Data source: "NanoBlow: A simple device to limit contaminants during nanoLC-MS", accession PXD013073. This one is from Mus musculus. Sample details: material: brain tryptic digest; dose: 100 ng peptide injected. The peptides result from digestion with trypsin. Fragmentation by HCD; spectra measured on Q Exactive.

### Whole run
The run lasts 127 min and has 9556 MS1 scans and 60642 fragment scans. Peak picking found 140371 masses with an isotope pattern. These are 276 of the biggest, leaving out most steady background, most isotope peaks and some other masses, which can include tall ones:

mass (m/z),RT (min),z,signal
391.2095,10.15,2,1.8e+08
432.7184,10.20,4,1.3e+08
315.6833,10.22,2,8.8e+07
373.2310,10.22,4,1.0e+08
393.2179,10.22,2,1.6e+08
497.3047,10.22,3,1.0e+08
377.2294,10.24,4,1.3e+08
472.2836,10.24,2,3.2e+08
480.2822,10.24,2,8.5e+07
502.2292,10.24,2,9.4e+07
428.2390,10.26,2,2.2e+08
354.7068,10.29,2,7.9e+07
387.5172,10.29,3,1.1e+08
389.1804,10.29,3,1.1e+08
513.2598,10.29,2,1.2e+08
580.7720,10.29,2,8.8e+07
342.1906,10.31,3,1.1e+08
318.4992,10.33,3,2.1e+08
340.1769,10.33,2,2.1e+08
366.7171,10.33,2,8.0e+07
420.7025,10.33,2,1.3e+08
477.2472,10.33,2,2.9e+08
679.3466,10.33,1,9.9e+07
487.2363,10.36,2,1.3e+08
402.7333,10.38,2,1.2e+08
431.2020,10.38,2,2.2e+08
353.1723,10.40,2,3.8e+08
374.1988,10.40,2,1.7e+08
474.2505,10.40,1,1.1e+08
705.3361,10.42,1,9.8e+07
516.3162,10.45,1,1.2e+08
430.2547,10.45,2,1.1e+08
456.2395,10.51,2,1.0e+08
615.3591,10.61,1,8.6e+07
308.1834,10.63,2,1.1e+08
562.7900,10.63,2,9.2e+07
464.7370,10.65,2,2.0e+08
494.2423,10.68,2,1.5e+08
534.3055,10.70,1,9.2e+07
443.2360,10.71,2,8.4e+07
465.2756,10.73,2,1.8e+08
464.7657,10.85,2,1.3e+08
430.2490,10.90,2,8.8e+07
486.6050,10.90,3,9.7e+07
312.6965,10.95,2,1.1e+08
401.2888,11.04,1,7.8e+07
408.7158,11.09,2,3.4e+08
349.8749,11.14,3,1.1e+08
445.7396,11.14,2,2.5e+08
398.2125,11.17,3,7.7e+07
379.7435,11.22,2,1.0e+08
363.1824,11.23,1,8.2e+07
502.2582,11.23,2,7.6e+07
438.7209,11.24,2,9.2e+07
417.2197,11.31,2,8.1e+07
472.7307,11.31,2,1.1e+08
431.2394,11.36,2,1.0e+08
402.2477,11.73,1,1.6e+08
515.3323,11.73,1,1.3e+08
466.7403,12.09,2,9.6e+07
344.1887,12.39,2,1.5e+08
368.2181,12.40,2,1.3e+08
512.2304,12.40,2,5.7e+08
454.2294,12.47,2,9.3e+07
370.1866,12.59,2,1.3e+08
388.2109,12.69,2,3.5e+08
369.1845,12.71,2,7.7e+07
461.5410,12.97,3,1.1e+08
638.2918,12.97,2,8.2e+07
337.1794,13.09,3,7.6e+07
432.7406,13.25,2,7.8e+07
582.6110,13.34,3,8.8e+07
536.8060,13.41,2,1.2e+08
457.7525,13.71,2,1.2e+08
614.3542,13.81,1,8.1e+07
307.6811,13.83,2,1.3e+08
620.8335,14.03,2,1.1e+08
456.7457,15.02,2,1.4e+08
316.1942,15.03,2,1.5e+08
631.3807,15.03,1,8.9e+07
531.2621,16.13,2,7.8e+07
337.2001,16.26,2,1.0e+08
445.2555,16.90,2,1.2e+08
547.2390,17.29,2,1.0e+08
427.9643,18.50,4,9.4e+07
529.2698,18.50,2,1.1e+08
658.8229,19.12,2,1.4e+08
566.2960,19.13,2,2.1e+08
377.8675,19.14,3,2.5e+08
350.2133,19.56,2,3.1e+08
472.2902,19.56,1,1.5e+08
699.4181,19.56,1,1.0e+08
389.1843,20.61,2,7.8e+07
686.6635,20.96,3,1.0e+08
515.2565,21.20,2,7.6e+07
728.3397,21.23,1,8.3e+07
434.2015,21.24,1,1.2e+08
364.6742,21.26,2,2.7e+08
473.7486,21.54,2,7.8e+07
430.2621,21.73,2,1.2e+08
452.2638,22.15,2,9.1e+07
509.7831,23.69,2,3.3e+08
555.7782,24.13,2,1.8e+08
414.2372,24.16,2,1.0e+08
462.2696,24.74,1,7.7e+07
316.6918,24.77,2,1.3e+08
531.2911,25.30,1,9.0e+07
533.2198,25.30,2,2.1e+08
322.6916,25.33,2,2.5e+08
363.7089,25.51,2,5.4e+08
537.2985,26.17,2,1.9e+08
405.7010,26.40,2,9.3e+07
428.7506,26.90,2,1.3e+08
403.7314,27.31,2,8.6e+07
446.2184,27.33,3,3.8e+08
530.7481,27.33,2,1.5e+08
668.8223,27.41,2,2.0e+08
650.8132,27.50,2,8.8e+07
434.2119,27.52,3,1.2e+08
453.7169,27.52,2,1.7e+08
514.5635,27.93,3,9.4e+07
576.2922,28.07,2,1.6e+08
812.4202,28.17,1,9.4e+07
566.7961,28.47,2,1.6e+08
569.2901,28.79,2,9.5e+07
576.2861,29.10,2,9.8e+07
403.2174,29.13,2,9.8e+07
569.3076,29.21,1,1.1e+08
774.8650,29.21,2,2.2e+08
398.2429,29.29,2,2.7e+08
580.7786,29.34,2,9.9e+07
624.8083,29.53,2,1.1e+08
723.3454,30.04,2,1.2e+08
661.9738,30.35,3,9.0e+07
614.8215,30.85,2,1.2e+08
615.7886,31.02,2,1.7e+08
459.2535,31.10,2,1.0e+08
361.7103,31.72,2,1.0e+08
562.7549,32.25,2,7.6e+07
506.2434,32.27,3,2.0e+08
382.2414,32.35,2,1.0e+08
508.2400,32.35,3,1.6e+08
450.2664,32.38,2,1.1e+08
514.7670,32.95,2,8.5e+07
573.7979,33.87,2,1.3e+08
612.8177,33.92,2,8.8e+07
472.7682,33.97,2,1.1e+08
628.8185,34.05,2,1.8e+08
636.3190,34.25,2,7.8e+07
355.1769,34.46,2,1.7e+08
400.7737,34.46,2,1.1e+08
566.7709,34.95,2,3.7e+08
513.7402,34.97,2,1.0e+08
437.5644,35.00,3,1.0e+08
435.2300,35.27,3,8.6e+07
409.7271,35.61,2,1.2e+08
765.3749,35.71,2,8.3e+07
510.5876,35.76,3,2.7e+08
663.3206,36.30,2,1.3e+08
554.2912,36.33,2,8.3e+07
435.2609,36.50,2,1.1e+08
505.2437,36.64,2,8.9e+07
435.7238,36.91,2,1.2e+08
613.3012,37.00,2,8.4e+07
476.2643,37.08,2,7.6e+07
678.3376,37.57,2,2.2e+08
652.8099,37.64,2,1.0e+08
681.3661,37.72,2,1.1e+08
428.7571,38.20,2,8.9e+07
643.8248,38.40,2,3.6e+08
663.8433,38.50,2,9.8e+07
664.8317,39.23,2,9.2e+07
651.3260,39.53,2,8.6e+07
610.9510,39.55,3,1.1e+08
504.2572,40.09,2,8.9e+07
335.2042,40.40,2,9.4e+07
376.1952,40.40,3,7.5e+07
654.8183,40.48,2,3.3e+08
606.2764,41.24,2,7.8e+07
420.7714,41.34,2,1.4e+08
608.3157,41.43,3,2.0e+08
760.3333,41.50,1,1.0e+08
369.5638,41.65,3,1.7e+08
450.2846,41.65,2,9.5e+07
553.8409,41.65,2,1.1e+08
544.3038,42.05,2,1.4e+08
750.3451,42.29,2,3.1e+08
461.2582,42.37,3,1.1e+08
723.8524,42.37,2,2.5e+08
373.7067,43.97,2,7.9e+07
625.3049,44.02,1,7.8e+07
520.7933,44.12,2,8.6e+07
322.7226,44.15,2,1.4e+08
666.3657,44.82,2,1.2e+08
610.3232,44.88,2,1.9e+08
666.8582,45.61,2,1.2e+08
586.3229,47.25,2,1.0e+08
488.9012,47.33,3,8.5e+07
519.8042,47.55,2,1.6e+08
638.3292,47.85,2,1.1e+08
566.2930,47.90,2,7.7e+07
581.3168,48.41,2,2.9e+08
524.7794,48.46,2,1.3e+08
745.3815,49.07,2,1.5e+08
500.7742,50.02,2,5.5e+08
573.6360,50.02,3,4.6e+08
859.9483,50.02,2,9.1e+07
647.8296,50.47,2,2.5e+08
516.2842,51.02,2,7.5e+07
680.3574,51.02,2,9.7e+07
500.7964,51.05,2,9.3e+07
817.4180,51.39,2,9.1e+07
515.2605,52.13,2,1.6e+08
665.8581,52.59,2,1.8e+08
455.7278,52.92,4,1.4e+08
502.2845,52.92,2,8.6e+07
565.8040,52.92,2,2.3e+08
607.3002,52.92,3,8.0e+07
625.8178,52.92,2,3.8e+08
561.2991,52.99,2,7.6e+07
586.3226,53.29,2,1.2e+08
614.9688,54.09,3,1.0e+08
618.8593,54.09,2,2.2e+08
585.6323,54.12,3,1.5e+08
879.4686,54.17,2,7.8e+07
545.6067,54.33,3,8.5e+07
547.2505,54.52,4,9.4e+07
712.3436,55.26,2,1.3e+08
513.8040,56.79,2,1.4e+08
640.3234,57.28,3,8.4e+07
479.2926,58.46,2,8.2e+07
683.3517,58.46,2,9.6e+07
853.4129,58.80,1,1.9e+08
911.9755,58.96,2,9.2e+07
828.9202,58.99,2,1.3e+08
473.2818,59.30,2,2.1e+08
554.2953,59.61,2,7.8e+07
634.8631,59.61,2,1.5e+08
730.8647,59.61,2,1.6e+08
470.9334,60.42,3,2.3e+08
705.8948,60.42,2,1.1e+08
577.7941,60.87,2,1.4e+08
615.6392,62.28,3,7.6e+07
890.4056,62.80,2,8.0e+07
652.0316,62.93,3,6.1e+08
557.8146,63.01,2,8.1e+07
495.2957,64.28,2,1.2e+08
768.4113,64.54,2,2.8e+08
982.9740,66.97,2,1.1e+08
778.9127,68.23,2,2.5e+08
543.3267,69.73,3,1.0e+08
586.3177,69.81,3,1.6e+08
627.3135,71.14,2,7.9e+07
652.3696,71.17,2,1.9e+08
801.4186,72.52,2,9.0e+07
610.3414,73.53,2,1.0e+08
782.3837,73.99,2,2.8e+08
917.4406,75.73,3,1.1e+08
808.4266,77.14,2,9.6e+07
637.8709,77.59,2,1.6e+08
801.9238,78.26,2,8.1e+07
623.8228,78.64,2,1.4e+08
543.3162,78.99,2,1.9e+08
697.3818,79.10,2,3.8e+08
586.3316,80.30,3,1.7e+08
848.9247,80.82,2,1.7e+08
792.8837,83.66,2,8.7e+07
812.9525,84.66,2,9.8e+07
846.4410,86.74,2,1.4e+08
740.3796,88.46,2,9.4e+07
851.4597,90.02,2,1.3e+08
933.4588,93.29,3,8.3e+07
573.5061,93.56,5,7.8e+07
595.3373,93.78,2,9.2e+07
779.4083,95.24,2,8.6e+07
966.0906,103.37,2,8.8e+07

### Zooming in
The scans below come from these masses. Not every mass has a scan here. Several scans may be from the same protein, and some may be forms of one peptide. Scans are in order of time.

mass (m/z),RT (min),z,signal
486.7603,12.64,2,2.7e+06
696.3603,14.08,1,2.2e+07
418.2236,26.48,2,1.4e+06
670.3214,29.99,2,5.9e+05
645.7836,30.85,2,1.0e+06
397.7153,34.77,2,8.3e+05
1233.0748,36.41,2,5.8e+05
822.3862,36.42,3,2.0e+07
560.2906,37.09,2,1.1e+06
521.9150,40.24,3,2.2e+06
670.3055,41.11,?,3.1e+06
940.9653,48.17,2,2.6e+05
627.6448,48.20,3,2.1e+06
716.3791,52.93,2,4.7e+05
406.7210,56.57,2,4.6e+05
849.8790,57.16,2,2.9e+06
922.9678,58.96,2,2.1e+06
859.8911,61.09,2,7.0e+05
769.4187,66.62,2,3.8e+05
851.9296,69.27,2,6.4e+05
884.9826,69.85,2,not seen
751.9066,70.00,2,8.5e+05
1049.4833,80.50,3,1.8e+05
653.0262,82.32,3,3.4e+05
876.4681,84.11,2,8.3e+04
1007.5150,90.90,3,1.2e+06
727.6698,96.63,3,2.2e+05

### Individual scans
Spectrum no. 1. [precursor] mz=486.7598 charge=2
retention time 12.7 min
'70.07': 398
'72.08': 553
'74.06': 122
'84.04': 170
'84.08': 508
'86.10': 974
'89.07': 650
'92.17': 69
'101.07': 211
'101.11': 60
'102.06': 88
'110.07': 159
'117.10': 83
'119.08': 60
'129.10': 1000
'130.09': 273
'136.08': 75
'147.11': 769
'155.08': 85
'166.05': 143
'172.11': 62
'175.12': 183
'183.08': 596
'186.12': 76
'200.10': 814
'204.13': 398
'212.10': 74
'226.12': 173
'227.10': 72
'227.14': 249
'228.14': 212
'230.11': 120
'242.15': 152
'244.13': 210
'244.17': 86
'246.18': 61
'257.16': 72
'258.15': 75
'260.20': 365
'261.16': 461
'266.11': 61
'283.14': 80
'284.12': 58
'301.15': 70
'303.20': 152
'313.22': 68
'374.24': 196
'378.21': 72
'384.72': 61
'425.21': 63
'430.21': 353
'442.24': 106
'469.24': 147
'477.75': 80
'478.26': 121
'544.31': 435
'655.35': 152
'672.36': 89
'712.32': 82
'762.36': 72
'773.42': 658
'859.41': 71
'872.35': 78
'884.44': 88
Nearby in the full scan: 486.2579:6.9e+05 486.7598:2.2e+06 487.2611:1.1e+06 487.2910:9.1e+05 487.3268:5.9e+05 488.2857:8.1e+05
Top candidate: AQTQGPSVGK
Match probability: 99%
Source protein: Microtubule-associated protein tau (Mapt, P10637)
Labelled peaks:
- y1-H2O, 129.10
- b2, 200.10
- y1, 147.11
- y8, 773.42
- b2-NH3, 183.08
- imm. V, 72.08
- imm. K-NH3, 84.08
- y6, 544.31
- imm. P, 70.07
- y2, 204.13
- y1-NH3, 130.09
- imm. Q, 101.07
- int. SVG, 244.13
- int. SVG-H2O, 226.12
- imm. Q-NH3, 84.04
- y3, 303.20
- y7-NH3, 655.35
- imm. T, 74.06
- int. QT, 230.11
- y9-H2O²⁺, 442.24
- y9-NH3, 884.44
- int. GP, 155.08
- b3-H2O, 283.14
- prec-H2O²⁺, 477.75
- y2-H2O, 186.12
- int. QT-H2O, 212.10
- y8-H2O²⁺, 378.21
- b3, 301.15
- a2, 172.11
- imm. K, 101.11
- b3-NH3, 284.12

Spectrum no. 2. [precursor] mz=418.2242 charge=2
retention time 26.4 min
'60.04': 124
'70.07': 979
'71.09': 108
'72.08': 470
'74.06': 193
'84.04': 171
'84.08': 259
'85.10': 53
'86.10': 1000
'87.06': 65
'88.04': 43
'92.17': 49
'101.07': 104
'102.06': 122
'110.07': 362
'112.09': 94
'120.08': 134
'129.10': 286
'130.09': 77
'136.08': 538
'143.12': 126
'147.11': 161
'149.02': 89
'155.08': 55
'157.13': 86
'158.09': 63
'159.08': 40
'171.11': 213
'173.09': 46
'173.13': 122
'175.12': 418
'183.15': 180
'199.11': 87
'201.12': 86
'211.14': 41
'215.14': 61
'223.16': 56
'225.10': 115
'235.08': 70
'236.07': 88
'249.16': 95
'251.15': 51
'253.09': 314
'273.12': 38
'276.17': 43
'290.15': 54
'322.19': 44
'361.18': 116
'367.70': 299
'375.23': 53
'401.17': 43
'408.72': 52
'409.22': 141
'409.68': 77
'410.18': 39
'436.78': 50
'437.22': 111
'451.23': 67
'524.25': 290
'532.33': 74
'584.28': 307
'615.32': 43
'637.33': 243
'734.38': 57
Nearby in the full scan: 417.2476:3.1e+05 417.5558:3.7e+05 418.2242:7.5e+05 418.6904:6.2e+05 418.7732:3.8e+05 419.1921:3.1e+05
Top candidate: TPIDYAR
Match probability: 98%
Source protein: ARF GTPase-activating protein GIT1 (Git1, Q68FF6) (or a close relative)
Labelled peaks:
- imm. L/I, 86.10
- imm. P, 70.07
- imm. Y, 136.08
- y1, 175.12
- y6²⁺, 367.70
- y4, 524.25
- y5, 637.33
- a2, 171.11
- a1, 74.06
- int. PI-CO, 183.15
- y3, 409.22
- imm. R-NH3, 112.09
- b2, 199.11
- y1-NH3, 158.09
- y6, 734.38
- imm. D, 88.04
- int. PI, 211.14

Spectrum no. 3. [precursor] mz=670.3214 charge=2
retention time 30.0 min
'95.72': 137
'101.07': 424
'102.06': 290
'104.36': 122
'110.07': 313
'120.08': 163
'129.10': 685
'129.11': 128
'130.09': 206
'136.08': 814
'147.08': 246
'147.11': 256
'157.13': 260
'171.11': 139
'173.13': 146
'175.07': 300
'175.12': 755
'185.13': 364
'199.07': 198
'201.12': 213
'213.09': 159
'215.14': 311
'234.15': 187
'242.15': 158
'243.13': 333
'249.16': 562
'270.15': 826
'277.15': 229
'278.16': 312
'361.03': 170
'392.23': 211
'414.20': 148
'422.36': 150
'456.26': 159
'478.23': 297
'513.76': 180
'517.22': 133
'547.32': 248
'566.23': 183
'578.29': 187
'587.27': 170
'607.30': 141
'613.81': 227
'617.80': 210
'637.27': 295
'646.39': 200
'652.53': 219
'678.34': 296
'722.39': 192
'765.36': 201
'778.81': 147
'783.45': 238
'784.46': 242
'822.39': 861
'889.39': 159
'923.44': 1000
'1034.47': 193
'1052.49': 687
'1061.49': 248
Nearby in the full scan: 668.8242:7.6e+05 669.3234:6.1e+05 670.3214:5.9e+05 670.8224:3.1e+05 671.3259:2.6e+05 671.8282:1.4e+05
Top candidate: SSLETGSSLSTDR
Match probability: 99%
Source protein: IQ motif and Sec7 domain 1 (Iqsec1, A0A1D5RM83)
Labelled peaks:
- y9, 923.44
- y8, 822.39
- b3-H2O, 270.15
- y1, 175.12
- y10, 1052.49
- b2, 175.07
- y4, 478.23
- y6, 678.34
- imm. E, 102.06
- a2, 147.08
- y12-H2O²⁺, 617.80
- y7, 765.36
- y10-H2O, 1034.47

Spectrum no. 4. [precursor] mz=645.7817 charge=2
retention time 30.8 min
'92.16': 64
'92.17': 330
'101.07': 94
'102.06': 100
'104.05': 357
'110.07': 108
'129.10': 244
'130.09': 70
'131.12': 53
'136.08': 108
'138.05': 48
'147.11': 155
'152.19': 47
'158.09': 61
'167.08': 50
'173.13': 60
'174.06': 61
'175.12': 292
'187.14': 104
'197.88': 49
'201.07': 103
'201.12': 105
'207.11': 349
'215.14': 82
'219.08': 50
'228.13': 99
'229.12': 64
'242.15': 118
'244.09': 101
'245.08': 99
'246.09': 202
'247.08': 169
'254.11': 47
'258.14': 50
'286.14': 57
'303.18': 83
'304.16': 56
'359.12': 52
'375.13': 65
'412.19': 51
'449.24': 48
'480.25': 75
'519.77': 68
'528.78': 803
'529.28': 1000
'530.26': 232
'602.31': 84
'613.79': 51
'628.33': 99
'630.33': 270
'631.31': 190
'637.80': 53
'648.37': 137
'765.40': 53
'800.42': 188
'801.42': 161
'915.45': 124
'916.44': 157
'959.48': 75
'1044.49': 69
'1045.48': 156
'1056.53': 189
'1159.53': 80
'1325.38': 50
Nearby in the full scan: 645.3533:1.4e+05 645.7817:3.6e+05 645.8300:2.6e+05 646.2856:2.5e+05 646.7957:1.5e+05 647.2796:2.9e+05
Top candidate: no confident match

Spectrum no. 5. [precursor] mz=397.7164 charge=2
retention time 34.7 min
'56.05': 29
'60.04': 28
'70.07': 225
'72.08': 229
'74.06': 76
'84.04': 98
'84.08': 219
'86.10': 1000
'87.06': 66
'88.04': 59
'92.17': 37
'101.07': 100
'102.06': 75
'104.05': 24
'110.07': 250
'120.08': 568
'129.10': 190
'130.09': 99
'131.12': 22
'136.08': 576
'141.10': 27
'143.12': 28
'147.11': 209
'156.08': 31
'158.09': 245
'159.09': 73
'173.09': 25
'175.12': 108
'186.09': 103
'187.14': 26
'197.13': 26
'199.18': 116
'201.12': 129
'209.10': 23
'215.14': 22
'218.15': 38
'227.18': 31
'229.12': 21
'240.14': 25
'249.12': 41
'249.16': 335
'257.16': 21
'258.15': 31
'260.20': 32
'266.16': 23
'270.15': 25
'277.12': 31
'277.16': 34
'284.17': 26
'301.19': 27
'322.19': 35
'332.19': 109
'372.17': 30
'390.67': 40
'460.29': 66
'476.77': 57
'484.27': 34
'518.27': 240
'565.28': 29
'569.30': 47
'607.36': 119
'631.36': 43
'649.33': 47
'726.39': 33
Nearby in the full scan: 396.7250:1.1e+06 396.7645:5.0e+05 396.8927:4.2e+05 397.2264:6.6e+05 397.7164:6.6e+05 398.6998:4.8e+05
Top candidate: no confident match

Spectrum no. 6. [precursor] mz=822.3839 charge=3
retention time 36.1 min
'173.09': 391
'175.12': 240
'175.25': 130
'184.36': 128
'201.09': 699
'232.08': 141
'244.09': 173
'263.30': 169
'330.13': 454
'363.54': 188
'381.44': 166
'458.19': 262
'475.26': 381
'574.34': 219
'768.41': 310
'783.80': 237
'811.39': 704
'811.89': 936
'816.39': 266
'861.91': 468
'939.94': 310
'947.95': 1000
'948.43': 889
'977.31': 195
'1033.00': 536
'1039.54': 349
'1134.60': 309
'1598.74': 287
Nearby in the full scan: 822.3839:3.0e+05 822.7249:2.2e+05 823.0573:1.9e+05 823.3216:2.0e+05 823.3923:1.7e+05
Top candidate: AEEAGIGDTPNQEDQAAGHVTQAR
Match probability: 90%
Source protein: a variant or close relative of Microtubule-associated protein tau (Mapt, P10637)
Labelled peaks:
- y18²⁺, 947.95
- y15²⁺ M+1, 811.89
- y15²⁺, 811.39
- b2, 201.09
- y20²⁺, 1033.00
- y16²⁺, 861.91
- b3, 330.13
- a2, 173.09
- y4, 475.26
- y7, 768.41
- prec-H2O³⁺, 816.39
- b5, 458.19
- y1, 175.12
- y5, 574.34
- int. DQ, 244.09

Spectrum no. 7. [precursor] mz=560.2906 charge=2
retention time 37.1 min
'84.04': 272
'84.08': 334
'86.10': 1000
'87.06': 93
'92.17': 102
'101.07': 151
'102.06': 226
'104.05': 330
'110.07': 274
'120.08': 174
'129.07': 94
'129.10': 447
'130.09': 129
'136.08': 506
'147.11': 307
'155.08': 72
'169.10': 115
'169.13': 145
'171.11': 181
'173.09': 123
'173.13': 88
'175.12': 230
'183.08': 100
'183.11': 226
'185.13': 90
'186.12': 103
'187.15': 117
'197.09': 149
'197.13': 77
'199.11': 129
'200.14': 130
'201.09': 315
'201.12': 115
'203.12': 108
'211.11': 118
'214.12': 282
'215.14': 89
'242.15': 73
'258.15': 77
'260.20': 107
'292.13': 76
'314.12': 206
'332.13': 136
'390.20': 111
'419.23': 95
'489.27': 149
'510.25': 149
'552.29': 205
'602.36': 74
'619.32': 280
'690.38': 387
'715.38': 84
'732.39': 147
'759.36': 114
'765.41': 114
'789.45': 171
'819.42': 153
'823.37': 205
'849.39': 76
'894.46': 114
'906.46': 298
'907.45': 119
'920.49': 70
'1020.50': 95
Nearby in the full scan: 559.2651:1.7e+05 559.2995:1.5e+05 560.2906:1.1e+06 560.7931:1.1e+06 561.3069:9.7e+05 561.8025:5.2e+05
Top candidate: VNSSLSDELR
Match probability: 99%
Source protein: ARF GTPase-activating protein GIT1 (Git1, Q68FF6)
Labelled peaks:
- imm. L/I, 86.10
- y8, 906.46
- b2, 214.12
- imm. E-H2O, 84.04
- y1, 175.12
- imm. E, 102.06
- y7, 819.42
- b2-NH3, 197.09
- y6, 732.39
- a2, 186.12
- y9, 1020.50
- imm. N, 87.06

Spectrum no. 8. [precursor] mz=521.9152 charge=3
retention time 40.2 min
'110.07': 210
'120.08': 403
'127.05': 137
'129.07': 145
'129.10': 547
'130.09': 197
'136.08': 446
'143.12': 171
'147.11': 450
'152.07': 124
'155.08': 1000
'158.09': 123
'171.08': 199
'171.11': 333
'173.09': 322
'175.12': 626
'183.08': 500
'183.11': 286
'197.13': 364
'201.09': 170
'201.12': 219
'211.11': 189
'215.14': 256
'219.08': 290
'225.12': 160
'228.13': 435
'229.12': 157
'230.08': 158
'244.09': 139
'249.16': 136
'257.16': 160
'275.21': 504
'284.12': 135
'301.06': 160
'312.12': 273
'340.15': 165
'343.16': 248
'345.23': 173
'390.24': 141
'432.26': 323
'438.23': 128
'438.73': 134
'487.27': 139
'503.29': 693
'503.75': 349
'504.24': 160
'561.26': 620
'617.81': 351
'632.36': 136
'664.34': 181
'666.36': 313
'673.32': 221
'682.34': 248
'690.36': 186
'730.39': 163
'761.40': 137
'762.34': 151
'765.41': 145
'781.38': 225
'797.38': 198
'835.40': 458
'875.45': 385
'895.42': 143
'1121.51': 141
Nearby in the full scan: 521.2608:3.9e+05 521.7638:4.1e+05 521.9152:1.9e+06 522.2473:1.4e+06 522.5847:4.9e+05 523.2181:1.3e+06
Top candidate: EAELDMNEELDKK
Match probability: 99%
Source protein: Platelet-activating factor acetylhydrolase IB subunit beta (Pafah1b1, P63005)
Labelled peaks:
- y9²⁺, 561.26
- y1-H2O, 129.10
- y2, 275.21
- b2-H2O, 183.08
- y1, 147.11
- y7, 875.45
- y10²⁺, 617.81
- y8²⁺, 503.75
- a2, 173.09
- b3-H2O, 312.12
- y11-H2O²⁺, 673.32
- y1-NH3, 130.09
- b2, 201.09
- y3, 390.24
- y9, 1121.51
- y6, 761.40
- y5, 632.36
- y7²⁺ M+1, 438.73
- y7²⁺, 438.23

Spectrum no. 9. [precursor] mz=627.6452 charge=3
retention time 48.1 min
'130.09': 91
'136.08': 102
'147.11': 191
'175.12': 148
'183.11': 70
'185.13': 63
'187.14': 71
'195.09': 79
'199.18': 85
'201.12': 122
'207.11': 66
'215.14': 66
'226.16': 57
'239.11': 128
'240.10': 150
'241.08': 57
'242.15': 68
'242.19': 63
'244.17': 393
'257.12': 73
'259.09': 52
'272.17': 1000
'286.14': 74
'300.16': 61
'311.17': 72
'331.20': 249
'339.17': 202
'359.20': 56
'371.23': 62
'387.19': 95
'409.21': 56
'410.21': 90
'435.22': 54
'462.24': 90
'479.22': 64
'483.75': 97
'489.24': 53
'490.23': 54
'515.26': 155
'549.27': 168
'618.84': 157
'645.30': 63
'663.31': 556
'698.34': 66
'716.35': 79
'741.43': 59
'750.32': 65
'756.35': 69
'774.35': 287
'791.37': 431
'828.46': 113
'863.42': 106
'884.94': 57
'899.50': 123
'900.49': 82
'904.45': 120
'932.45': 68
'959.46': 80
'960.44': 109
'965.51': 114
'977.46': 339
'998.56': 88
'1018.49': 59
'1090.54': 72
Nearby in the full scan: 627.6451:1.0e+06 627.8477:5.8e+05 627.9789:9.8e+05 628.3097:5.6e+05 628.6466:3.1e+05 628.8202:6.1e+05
Top candidate: LKEEESFNIQNSMSPK
Match probability: 99%
Source protein: Chondroitin sulfate proteoglycan 5 (Cspg5, Q71M36)
Labelled peaks:
- y6, 663.31
- y7, 791.37
- y2, 244.17
- b8, 977.46
- y7-NH3, 774.35
- y3, 331.20
- y1, 147.11
- y5, 549.27
- y8, 904.45
- b8-NH3, 960.44
- b7, 863.42
- y7-H2O²⁺, 387.19
- y1-NH3, 130.09
- y4, 462.24
- b8-H2O, 959.46
- b6, 716.35
- b9, 1090.54
- int. IQ, 242.15
- b6-H2O, 698.34
- b2, 242.19
- y6-H2O, 645.30
- b3, 371.23
- y9, 1018.49
- y2-H2O, 226.16
- int. EE-H2O, 241.08
- b8²⁺, 489.24
- int. EE, 259.09

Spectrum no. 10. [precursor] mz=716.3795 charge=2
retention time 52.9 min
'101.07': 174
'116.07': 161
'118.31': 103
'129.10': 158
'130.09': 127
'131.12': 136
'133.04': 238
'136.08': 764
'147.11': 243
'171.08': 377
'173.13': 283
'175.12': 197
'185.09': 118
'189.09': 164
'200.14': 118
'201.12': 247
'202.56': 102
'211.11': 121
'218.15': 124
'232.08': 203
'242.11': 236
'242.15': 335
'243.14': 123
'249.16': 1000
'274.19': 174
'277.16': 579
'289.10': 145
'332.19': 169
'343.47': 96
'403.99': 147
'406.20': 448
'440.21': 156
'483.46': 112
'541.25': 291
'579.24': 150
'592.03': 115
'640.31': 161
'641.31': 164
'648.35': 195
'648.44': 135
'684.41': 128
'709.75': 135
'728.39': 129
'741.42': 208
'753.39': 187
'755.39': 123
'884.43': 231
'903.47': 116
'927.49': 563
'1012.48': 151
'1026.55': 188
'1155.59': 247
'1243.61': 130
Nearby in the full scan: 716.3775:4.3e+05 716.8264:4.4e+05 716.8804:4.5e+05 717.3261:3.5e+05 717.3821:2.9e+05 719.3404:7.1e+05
Top candidate: YIEVGEGPAALQGK
Match probability: 99%
Source protein: Rho GTPase-activating protein 32 (Arhgap32, Q811P8)
Labelled peaks:
- a2, 249.16
- imm. Y, 136.08
- b2, 277.16
- y10, 927.49
- b3, 406.20
- int. LQ, 242.15
- y12, 1155.59
- y1, 147.11
- y8, 741.42
- y11, 1026.55
- imm. Q, 101.07
- y3, 332.19
- y1-H2O, 129.10
- y7, 684.41
- y1-NH3, 130.09
- int. IE, 243.14

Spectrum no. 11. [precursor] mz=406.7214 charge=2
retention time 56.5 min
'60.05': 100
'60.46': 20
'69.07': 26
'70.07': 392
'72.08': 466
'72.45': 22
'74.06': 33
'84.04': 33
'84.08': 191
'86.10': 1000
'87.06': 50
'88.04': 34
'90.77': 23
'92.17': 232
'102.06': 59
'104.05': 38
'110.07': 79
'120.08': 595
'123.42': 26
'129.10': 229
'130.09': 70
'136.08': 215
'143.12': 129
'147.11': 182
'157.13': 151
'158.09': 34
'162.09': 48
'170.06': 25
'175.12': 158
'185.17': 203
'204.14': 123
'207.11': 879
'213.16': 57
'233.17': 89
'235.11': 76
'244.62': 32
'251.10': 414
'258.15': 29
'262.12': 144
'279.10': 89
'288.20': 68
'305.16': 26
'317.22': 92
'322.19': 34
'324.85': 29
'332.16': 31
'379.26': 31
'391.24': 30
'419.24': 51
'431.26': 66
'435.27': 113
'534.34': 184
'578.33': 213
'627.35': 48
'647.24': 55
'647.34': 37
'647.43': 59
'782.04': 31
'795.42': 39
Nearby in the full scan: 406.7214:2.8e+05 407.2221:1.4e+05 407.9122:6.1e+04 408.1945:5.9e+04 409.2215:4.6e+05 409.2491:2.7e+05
Top candidate: SFFNLGK
Match probability: 99%
Source protein: Rho GTPase-activating protein 32 (Arhgap32, Q811P8)
Labelled peaks:
- imm. L/I, 86.10
- a2, 207.11
- imm. F, 120.08
- y1-H2O, 129.10
- y5, 578.33
- imm. K-NH3, 84.08
- y1, 147.11
- int. FN, 262.12
- y2, 204.14
- a1, 60.05
- y3, 317.22
- b2, 235.11
- y1-NH3, 130.09
- y4, 431.26
- imm. N, 87.06

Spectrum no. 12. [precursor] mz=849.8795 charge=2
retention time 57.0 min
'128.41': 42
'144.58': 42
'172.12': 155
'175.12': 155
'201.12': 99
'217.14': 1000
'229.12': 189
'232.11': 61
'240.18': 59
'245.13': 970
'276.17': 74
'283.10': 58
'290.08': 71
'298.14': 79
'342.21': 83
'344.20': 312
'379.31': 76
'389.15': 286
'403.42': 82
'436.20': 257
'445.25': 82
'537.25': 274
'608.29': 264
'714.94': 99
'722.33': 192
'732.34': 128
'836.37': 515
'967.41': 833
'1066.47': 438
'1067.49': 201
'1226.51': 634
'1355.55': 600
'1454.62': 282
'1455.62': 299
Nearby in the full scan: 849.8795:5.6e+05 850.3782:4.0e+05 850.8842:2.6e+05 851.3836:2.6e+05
Top candidate: MIVEC(+57.02)VMNNATC(+57.02)TR
Match probability: 99%
Source protein: Fatty acid-binding protein 5 (Fabp5, Q05816)
Labelled peaks:
- a2, 217.14
- b2, 245.13
- y8, 967.41
- y10, 1226.51
- y11, 1355.55
- y7, 836.37
- y9, 1066.47
- b3, 344.20
- y12 M+1, 1455.62
- int. VEC(+57.02), 389.15
- y12, 1454.62
- y4, 537.25
- y5, 608.29
- y3, 436.20
- y6, 722.33
- int. VE, 229.12
- y1, 175.12
- b6, 732.34
- int. VE-CO, 201.12
- y2, 276.17
- int. EC(+57.02), 290.08

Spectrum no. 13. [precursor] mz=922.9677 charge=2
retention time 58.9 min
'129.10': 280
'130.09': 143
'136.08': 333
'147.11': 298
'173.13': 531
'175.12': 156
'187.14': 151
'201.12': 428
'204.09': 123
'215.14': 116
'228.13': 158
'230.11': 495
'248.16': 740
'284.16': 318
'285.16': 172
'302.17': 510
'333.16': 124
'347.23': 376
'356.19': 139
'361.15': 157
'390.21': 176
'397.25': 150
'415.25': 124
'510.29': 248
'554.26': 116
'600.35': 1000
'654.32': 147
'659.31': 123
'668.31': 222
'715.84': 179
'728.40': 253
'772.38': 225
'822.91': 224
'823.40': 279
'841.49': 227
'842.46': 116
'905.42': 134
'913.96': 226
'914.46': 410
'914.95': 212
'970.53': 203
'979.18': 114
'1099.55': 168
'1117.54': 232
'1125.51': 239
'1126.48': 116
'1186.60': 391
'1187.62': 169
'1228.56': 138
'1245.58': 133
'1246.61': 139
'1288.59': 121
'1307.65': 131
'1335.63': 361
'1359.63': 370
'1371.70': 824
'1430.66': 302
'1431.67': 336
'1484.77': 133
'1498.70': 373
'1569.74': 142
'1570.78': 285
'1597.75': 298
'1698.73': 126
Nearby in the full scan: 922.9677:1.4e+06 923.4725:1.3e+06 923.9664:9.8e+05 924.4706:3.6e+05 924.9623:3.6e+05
Top candidate: TGAMLGQSEELQPLSQR
Match probability: 99%
Source protein: MKIAA1065 protein (Epn2, Q69ZS5)
Labelled peaks:
- y5, 600.35
- y12, 1371.70
- b3, 230.11
- prec-NH3²⁺, 914.46
- y10, 1186.60
- y6, 728.40
- b11, 1117.54
- y7, 841.49
- prec-H2O²⁺, 913.96
- y8, 970.53
- y3, 390.21
- b4, 361.15
- y1, 175.12
- b12-NH3, 1228.56
- y13, 1484.77
- b12, 1245.58
- a4, 333.16
- b7, 659.31

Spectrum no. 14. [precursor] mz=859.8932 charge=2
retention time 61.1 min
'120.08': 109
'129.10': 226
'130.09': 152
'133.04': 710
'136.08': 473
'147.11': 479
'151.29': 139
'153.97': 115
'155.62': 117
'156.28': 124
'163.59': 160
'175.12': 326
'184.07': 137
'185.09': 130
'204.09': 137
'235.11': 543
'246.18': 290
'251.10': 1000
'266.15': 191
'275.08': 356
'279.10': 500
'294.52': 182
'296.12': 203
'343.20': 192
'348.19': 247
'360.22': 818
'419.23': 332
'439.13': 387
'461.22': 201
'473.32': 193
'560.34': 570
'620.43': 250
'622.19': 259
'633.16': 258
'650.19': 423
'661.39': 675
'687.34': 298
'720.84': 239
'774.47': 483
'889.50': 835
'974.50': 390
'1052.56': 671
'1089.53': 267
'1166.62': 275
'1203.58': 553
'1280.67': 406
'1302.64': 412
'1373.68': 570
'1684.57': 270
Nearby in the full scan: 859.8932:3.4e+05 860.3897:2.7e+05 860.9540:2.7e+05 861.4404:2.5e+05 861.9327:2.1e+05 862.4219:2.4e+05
Top candidate: DYC(+57.02)NNYDLTSLNVK
Match probability: 99%
Source protein: Caskin-1 (Caskin1, Q6P9K8)
Labelled peaks:
- a2, 251.10
- y8, 889.50
- y3, 360.22
- imm. C(cam), 133.04
- y6, 661.39
- y9, 1052.56
- y5, 560.34
- b2, 279.10
- y7, 774.47
- y1, 147.11
- imm. Y, 136.08
- b5-NH3, 650.19
- y11, 1280.67
- b3, 439.13
- int. C(+57.02)N, 275.08
- y2, 246.18
- y10, 1166.62
- y12²⁺, 720.84
- y1-H2O, 129.10
- y4, 473.32
- y3-NH3, 343.20
- y1-NH3, 130.09

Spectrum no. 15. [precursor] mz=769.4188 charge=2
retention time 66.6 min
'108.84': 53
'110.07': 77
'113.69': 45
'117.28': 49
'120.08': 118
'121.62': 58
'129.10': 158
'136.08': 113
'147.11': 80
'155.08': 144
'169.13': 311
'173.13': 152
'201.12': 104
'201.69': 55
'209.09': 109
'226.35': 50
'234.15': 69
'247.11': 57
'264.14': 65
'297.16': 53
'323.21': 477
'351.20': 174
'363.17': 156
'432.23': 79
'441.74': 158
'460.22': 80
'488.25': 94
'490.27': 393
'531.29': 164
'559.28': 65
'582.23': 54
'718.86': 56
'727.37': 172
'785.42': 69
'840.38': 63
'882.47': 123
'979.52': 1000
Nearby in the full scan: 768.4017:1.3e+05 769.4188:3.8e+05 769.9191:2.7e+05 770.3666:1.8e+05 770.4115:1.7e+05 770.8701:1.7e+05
Top candidate: (-17.03)-QPPGPVPPPSLPSER
Match probability: 90%
Source protein: ARF GTPase-activating protein GIT1 (Git1, Q68FF6)
Labelled peaks:
- y9, 979.52
- y9²⁺, 490.27
- int. PGPV, 351.20
- y10-NH3²⁺, 531.29
- y8²⁺, 441.74
- b4, 363.17
- int. SL-CO, 173.13
- int. PG, 155.08
- y8, 882.47
- b2, 209.09
- int. SL, 201.12
- y4, 488.25
- b5, 460.22
- a5, 432.23
- y7, 785.42

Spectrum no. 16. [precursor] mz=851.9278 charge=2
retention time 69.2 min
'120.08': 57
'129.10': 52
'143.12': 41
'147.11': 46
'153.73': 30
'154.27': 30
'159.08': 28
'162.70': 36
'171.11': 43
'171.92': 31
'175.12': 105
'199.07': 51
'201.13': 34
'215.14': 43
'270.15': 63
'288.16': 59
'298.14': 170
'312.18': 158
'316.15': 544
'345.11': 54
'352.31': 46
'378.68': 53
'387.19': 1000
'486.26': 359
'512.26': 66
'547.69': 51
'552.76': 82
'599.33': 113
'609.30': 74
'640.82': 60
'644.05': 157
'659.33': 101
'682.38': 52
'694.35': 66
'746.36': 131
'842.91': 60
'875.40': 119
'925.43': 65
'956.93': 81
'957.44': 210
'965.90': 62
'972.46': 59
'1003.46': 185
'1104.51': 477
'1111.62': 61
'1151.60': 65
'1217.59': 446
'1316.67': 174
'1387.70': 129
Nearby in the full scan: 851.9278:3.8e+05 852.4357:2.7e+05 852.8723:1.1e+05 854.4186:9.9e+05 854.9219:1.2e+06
Top candidate: (+42.01)-SSVAVLTQESFAEHR
Match probability: 99%
Source protein: Vigilin (Hdlbp, Q8VDJ3)
Labelled peaks:
- b4, 387.19
- b3, 316.15
- y9, 1104.51
- y10, 1217.59
- b5, 486.26
- y8, 1003.46
- y11, 1316.67
- b3-H2O, 298.14
- y2, 312.18
- y6, 746.36
- y12, 1387.70
- y7, 875.40
- b6, 599.33
- y1, 175.12
- y5, 659.33
- y9²⁺, 552.76
- y10²⁺, 609.30
- y4, 512.26
- y12²⁺, 694.35
- prec-H2O²⁺, 842.91
- a3, 288.16
- imm. F, 120.08
- b7-H2O, 682.38
- b2-H2O, 199.07
- int. VA, 171.11
- int. LT, 215.14
- int. VA-CO, 143.12

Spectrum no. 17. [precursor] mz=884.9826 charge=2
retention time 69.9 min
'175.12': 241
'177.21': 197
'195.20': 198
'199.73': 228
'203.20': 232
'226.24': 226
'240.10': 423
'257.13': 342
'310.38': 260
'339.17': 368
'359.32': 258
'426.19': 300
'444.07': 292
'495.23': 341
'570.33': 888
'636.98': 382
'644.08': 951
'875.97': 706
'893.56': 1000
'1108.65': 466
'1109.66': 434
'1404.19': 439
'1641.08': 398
Top candidate: QQVSSMSGAPLLPQGLR
Match probability: 90%
Source protein: Microtubule-associated protein tau (Mapt, P10637)
Labelled peaks:
- y8, 893.56
- y5, 570.33
- prec-H2O²⁺, 875.97
- y11, 1108.65
- b2-NH3, 240.10
- b3-NH3, 339.17
- b2, 257.13
- b4-NH3, 426.19
- y1, 175.12

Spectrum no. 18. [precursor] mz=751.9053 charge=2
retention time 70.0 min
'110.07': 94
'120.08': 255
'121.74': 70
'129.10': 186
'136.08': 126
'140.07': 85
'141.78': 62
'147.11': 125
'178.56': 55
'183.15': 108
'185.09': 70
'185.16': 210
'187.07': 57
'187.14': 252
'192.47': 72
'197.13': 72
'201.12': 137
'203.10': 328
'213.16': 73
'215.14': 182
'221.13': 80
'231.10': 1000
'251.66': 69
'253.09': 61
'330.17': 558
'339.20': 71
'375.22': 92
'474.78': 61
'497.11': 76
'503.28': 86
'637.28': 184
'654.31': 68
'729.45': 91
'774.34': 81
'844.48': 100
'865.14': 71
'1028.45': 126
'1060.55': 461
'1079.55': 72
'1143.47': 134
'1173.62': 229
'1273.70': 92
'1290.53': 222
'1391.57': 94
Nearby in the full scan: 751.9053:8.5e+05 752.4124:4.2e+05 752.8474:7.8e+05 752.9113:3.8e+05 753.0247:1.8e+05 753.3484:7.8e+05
Top candidate: TEVLSEDLLQVEK
Match probability: 99%
Source protein: Rho GTPase-activating protein 44 (Arhgap44, Q5SSM3)
Labelled peaks:
- b2, 231.10
- b3, 330.17
- y9, 1060.55
- a2, 203.10
- y10, 1173.62
- int. VL-CO, 185.16
- y1-H2O, 129.10
- int. LS, 201.12
- y1, 147.11
- y7, 844.48
- y3, 375.22
- y6, 729.45
- y4, 503.28
- b7, 774.34
- int. VL, 213.16

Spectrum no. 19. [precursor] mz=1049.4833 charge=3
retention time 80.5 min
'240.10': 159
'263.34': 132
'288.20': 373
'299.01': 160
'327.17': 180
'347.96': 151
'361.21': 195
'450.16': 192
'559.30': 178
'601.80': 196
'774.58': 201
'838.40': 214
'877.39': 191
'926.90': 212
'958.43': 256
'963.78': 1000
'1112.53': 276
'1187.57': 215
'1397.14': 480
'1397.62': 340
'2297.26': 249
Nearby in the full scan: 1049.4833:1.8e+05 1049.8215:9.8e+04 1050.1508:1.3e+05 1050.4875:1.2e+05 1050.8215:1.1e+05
Top candidate: no peptide assigned

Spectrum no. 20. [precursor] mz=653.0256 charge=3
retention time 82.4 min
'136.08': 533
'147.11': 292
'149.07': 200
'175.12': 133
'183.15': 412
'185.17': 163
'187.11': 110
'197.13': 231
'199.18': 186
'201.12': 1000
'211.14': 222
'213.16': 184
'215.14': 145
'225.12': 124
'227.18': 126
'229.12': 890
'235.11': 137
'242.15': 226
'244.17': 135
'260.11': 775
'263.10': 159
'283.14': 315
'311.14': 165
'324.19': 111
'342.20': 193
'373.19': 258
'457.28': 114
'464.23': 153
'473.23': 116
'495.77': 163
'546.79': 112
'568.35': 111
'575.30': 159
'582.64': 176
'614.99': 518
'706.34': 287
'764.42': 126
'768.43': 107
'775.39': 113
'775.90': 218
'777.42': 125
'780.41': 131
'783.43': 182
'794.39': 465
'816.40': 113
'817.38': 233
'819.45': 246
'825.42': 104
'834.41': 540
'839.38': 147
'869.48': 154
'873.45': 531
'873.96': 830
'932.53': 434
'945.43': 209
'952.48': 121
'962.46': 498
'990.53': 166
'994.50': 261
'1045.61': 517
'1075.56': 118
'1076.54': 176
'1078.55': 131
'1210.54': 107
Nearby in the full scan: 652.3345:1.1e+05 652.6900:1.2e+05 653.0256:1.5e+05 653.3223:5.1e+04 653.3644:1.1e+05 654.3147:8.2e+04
Top candidate: LPPVLNLQELEEYRDK as its M+1 isotope
Match probability: 45%
Could also be: LPPVLN(+0.98)LQELEEYRDK (prob. 5%)
Source protein: Syndetin (Vps50, Q8CI71), if the peptide is right
Labelled peaks (best match):
- y14²⁺ M+1, 873.96
- imm. Y, 136.08
- y14²⁺, 873.45
- y15³⁺, 614.99
- a2, 183.15
- y1, 147.11
- b2, 211.14
- y12²⁺ M+1, 775.90
- y14³⁺, 582.64
- y6, 839.38
- y7, 952.48
- y13-NH3²⁺, 816.40
- y12²⁺, 775.39

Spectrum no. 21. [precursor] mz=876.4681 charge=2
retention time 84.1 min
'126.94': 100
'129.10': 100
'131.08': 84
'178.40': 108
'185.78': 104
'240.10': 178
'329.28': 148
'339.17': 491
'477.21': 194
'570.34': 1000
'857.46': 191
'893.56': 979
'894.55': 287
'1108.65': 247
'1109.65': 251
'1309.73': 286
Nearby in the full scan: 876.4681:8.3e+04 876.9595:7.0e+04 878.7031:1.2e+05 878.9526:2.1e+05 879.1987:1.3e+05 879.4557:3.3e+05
Against scan 17, this peptide measures about 17.03 Da lighter. The peaks in common include scan 17's y5, y8 and y11. Shifted by that mass: scan 17's b2 to 240.10.
Top candidate: (-17.03)-QQVSSMSGAPLLPQGLR
Match probability: 90%
Source protein: Microtubule-associated protein tau (Mapt, P10637)
Labelled peaks:
- y5, 570.34
- y8, 893.56
- b3, 339.17
- y11 M+1, 1109.65
- y11, 1108.65
- b2, 240.10

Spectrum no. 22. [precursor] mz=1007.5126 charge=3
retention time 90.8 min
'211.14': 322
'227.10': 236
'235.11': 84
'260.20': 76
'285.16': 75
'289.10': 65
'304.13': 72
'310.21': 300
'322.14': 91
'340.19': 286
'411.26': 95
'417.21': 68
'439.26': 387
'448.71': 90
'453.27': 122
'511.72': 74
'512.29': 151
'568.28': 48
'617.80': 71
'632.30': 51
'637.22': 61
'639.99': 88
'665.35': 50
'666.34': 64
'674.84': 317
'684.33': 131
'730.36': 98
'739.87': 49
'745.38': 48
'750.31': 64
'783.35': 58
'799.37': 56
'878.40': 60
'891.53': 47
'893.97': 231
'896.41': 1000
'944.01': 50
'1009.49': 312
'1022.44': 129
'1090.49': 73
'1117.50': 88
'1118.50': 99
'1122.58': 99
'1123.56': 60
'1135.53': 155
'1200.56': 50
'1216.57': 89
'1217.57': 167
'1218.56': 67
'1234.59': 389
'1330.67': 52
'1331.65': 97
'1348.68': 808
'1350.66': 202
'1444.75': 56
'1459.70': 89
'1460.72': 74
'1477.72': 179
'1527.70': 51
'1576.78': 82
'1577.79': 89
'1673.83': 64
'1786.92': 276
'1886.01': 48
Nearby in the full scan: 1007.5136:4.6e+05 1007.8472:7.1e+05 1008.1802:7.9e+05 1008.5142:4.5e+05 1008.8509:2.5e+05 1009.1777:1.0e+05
Top candidate: YASIC(+57.02)QQNGIVPIVEPEILPDGDHDLK
Match probability: 99%
Source protein: Fructose-bisphosphate aldolase A (Aldoa, P05064) (or a close relative)
Labelled peaks:
- y8, 896.41
- y12, 1348.68
- b11, 1234.59
- int. PIVE, 439.26
- int. PI, 211.14
- y12²⁺, 674.84
- y9, 1009.49
- int. IVP, 310.21
- int. PEI, 340.19
- y16, 1786.92
- int. EP, 227.10
- y16²⁺, 893.97
- y13, 1477.72
- b11-NH3, 1217.57
- b10, 1135.53
- y4, 512.29
- y6, 684.33
- b9, 1022.44
- int. PEIL, 453.27
- b10-NH3, 1118.50
- y10, 1122.58
- y13-H2O²⁺, 730.36
- b12, 1331.65
- b3, 322.14
- y8²⁺, 448.71
- y14 M+1, 1577.79
- y13-H2O, 1459.70
- b11-H2O, 1216.57
- b10-H2O, 1117.50
- b2, 235.11
- y14, 1576.78
- y2, 260.20
- int. NGI, 285.16
- b3-H2O, 304.13
- y11-NH3²⁺, 617.80
- b4-H2O, 417.21
- int. C(+57.02)Q, 289.10
- y12-NH3²⁺, 666.34
- int. PDGDHD, 637.22
- y8-H2O, 878.40
- y7, 799.37
- y12-H2O, 1330.67
- int. PIVEPE, 665.35
- y17, 1886.01

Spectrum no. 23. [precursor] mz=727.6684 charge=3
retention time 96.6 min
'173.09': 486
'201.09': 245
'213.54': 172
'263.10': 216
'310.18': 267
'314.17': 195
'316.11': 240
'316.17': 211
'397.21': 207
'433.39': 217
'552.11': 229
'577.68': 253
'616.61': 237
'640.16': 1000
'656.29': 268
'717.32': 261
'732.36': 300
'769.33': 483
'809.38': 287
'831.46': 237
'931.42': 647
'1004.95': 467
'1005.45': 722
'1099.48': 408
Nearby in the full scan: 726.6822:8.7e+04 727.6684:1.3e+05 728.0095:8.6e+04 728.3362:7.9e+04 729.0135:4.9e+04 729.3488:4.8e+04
Top candidate: TAFDEAIAELDTLNEESYK plus a sodium ion in place of a proton (+21.982 Da), site not determined
Match probability: 40%
Source protein: 14-3-3 protein beta/alpha (Ywhab, Q9CQV8), if the peptide is right
Labelled peaks:
- y8, 1005.45
- y16²⁺, 931.42
- b2, 173.09
- y17²⁺, 1004.95
- y14²⁺, 809.38
- y2, 310.18
- y12²⁺, 717.32
- int. EA, 201.09
- int. DEA, 316.11
- int. FD, 263.10
- y3, 397.21
- int. EAI, 314.17

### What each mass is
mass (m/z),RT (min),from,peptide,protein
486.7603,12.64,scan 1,AQTQGPSVGK,Mapt
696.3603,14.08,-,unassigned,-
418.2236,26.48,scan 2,TPIDYAR,Git1 (or a close relative)
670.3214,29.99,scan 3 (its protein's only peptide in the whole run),SSLETGSSLSTDR,Iqsec1 (rests on one peptide)
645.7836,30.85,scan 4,unassigned,-
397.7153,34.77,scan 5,unassigned,-
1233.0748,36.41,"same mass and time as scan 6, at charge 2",AEEAGIGDTPNQEDQAAGHVTQAR,a variant or close relative of Mapt
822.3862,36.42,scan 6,AEEAGIGDTPNQEDQAAGHVTQAR,a variant or close relative of Mapt
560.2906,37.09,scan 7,VNSSLSDELR,Git1
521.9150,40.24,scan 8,EAELDMNEELDKK,Pafah1b1
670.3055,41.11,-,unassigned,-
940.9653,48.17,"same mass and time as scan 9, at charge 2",LKEEESFNIQNSMSPK,Cspg5
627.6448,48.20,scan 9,LKEEESFNIQNSMSPK,Cspg5
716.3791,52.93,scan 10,YIEVGEGPAALQGK,Arhgap32
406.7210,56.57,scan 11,SFFNLGK,Arhgap32
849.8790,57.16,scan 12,MIVEC(+57.02)VMNNATC(+57.02)TR,Fabp5
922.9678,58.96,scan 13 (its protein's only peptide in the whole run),TGAMLGQSEELQPLSQR,Epn2 (rests on one peptide)
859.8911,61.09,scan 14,DYC(+57.02)NNYDLTSLNVK,Caskin1
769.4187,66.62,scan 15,(-17.03)-QPPGPVPPPSLPSER,Git1
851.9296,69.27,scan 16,(+42.01)-SSVAVLTQESFAEHR,Hdlbp
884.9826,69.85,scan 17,QQVSSMSGAPLLPQGLR,Mapt
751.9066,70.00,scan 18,TEVLSEDLLQVEK,Arhgap44
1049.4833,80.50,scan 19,unassigned,-
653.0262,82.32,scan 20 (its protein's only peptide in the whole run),LPPVLNLQELEEYRDK as its M+1 isotope (only a guess),"Vps50, if the peptide is right (rests on one peptide)"
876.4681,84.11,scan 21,(-17.03)-QQVSSMSGAPLLPQGLR,Mapt
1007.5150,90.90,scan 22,YASIC(+57.02)QQNGIVPIVEPEILPDGDHDLK,Aldoa (or a close relative)
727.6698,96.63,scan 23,"TAFDEAIAELDTLNEESYK plus a sodium ion in place of a proton (+21.982 Da), site not determined (only a guess)","Ywhab, if the peptide is right"

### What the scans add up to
- Scans 1, 6, 17 and 21: 3 peptides of Microtubule-associated protein tau (Mapt, P10637) or of its close relatives.
- Scans 2, 7 and 15: 3 peptides of ARF GTPase-activating protein GIT1 (Git1, Q68FF6). These scans cover residues 202-208, 455-464 and 482-496 of its 770 residues. 1 of the peptides could also come from a close relative.
- Scans 10 and 11: 2 peptides of Rho GTPase-activating protein 32 (Arhgap32, Q811P8). These scans cover residues 621-634 and 662-668 of its 2089 residues.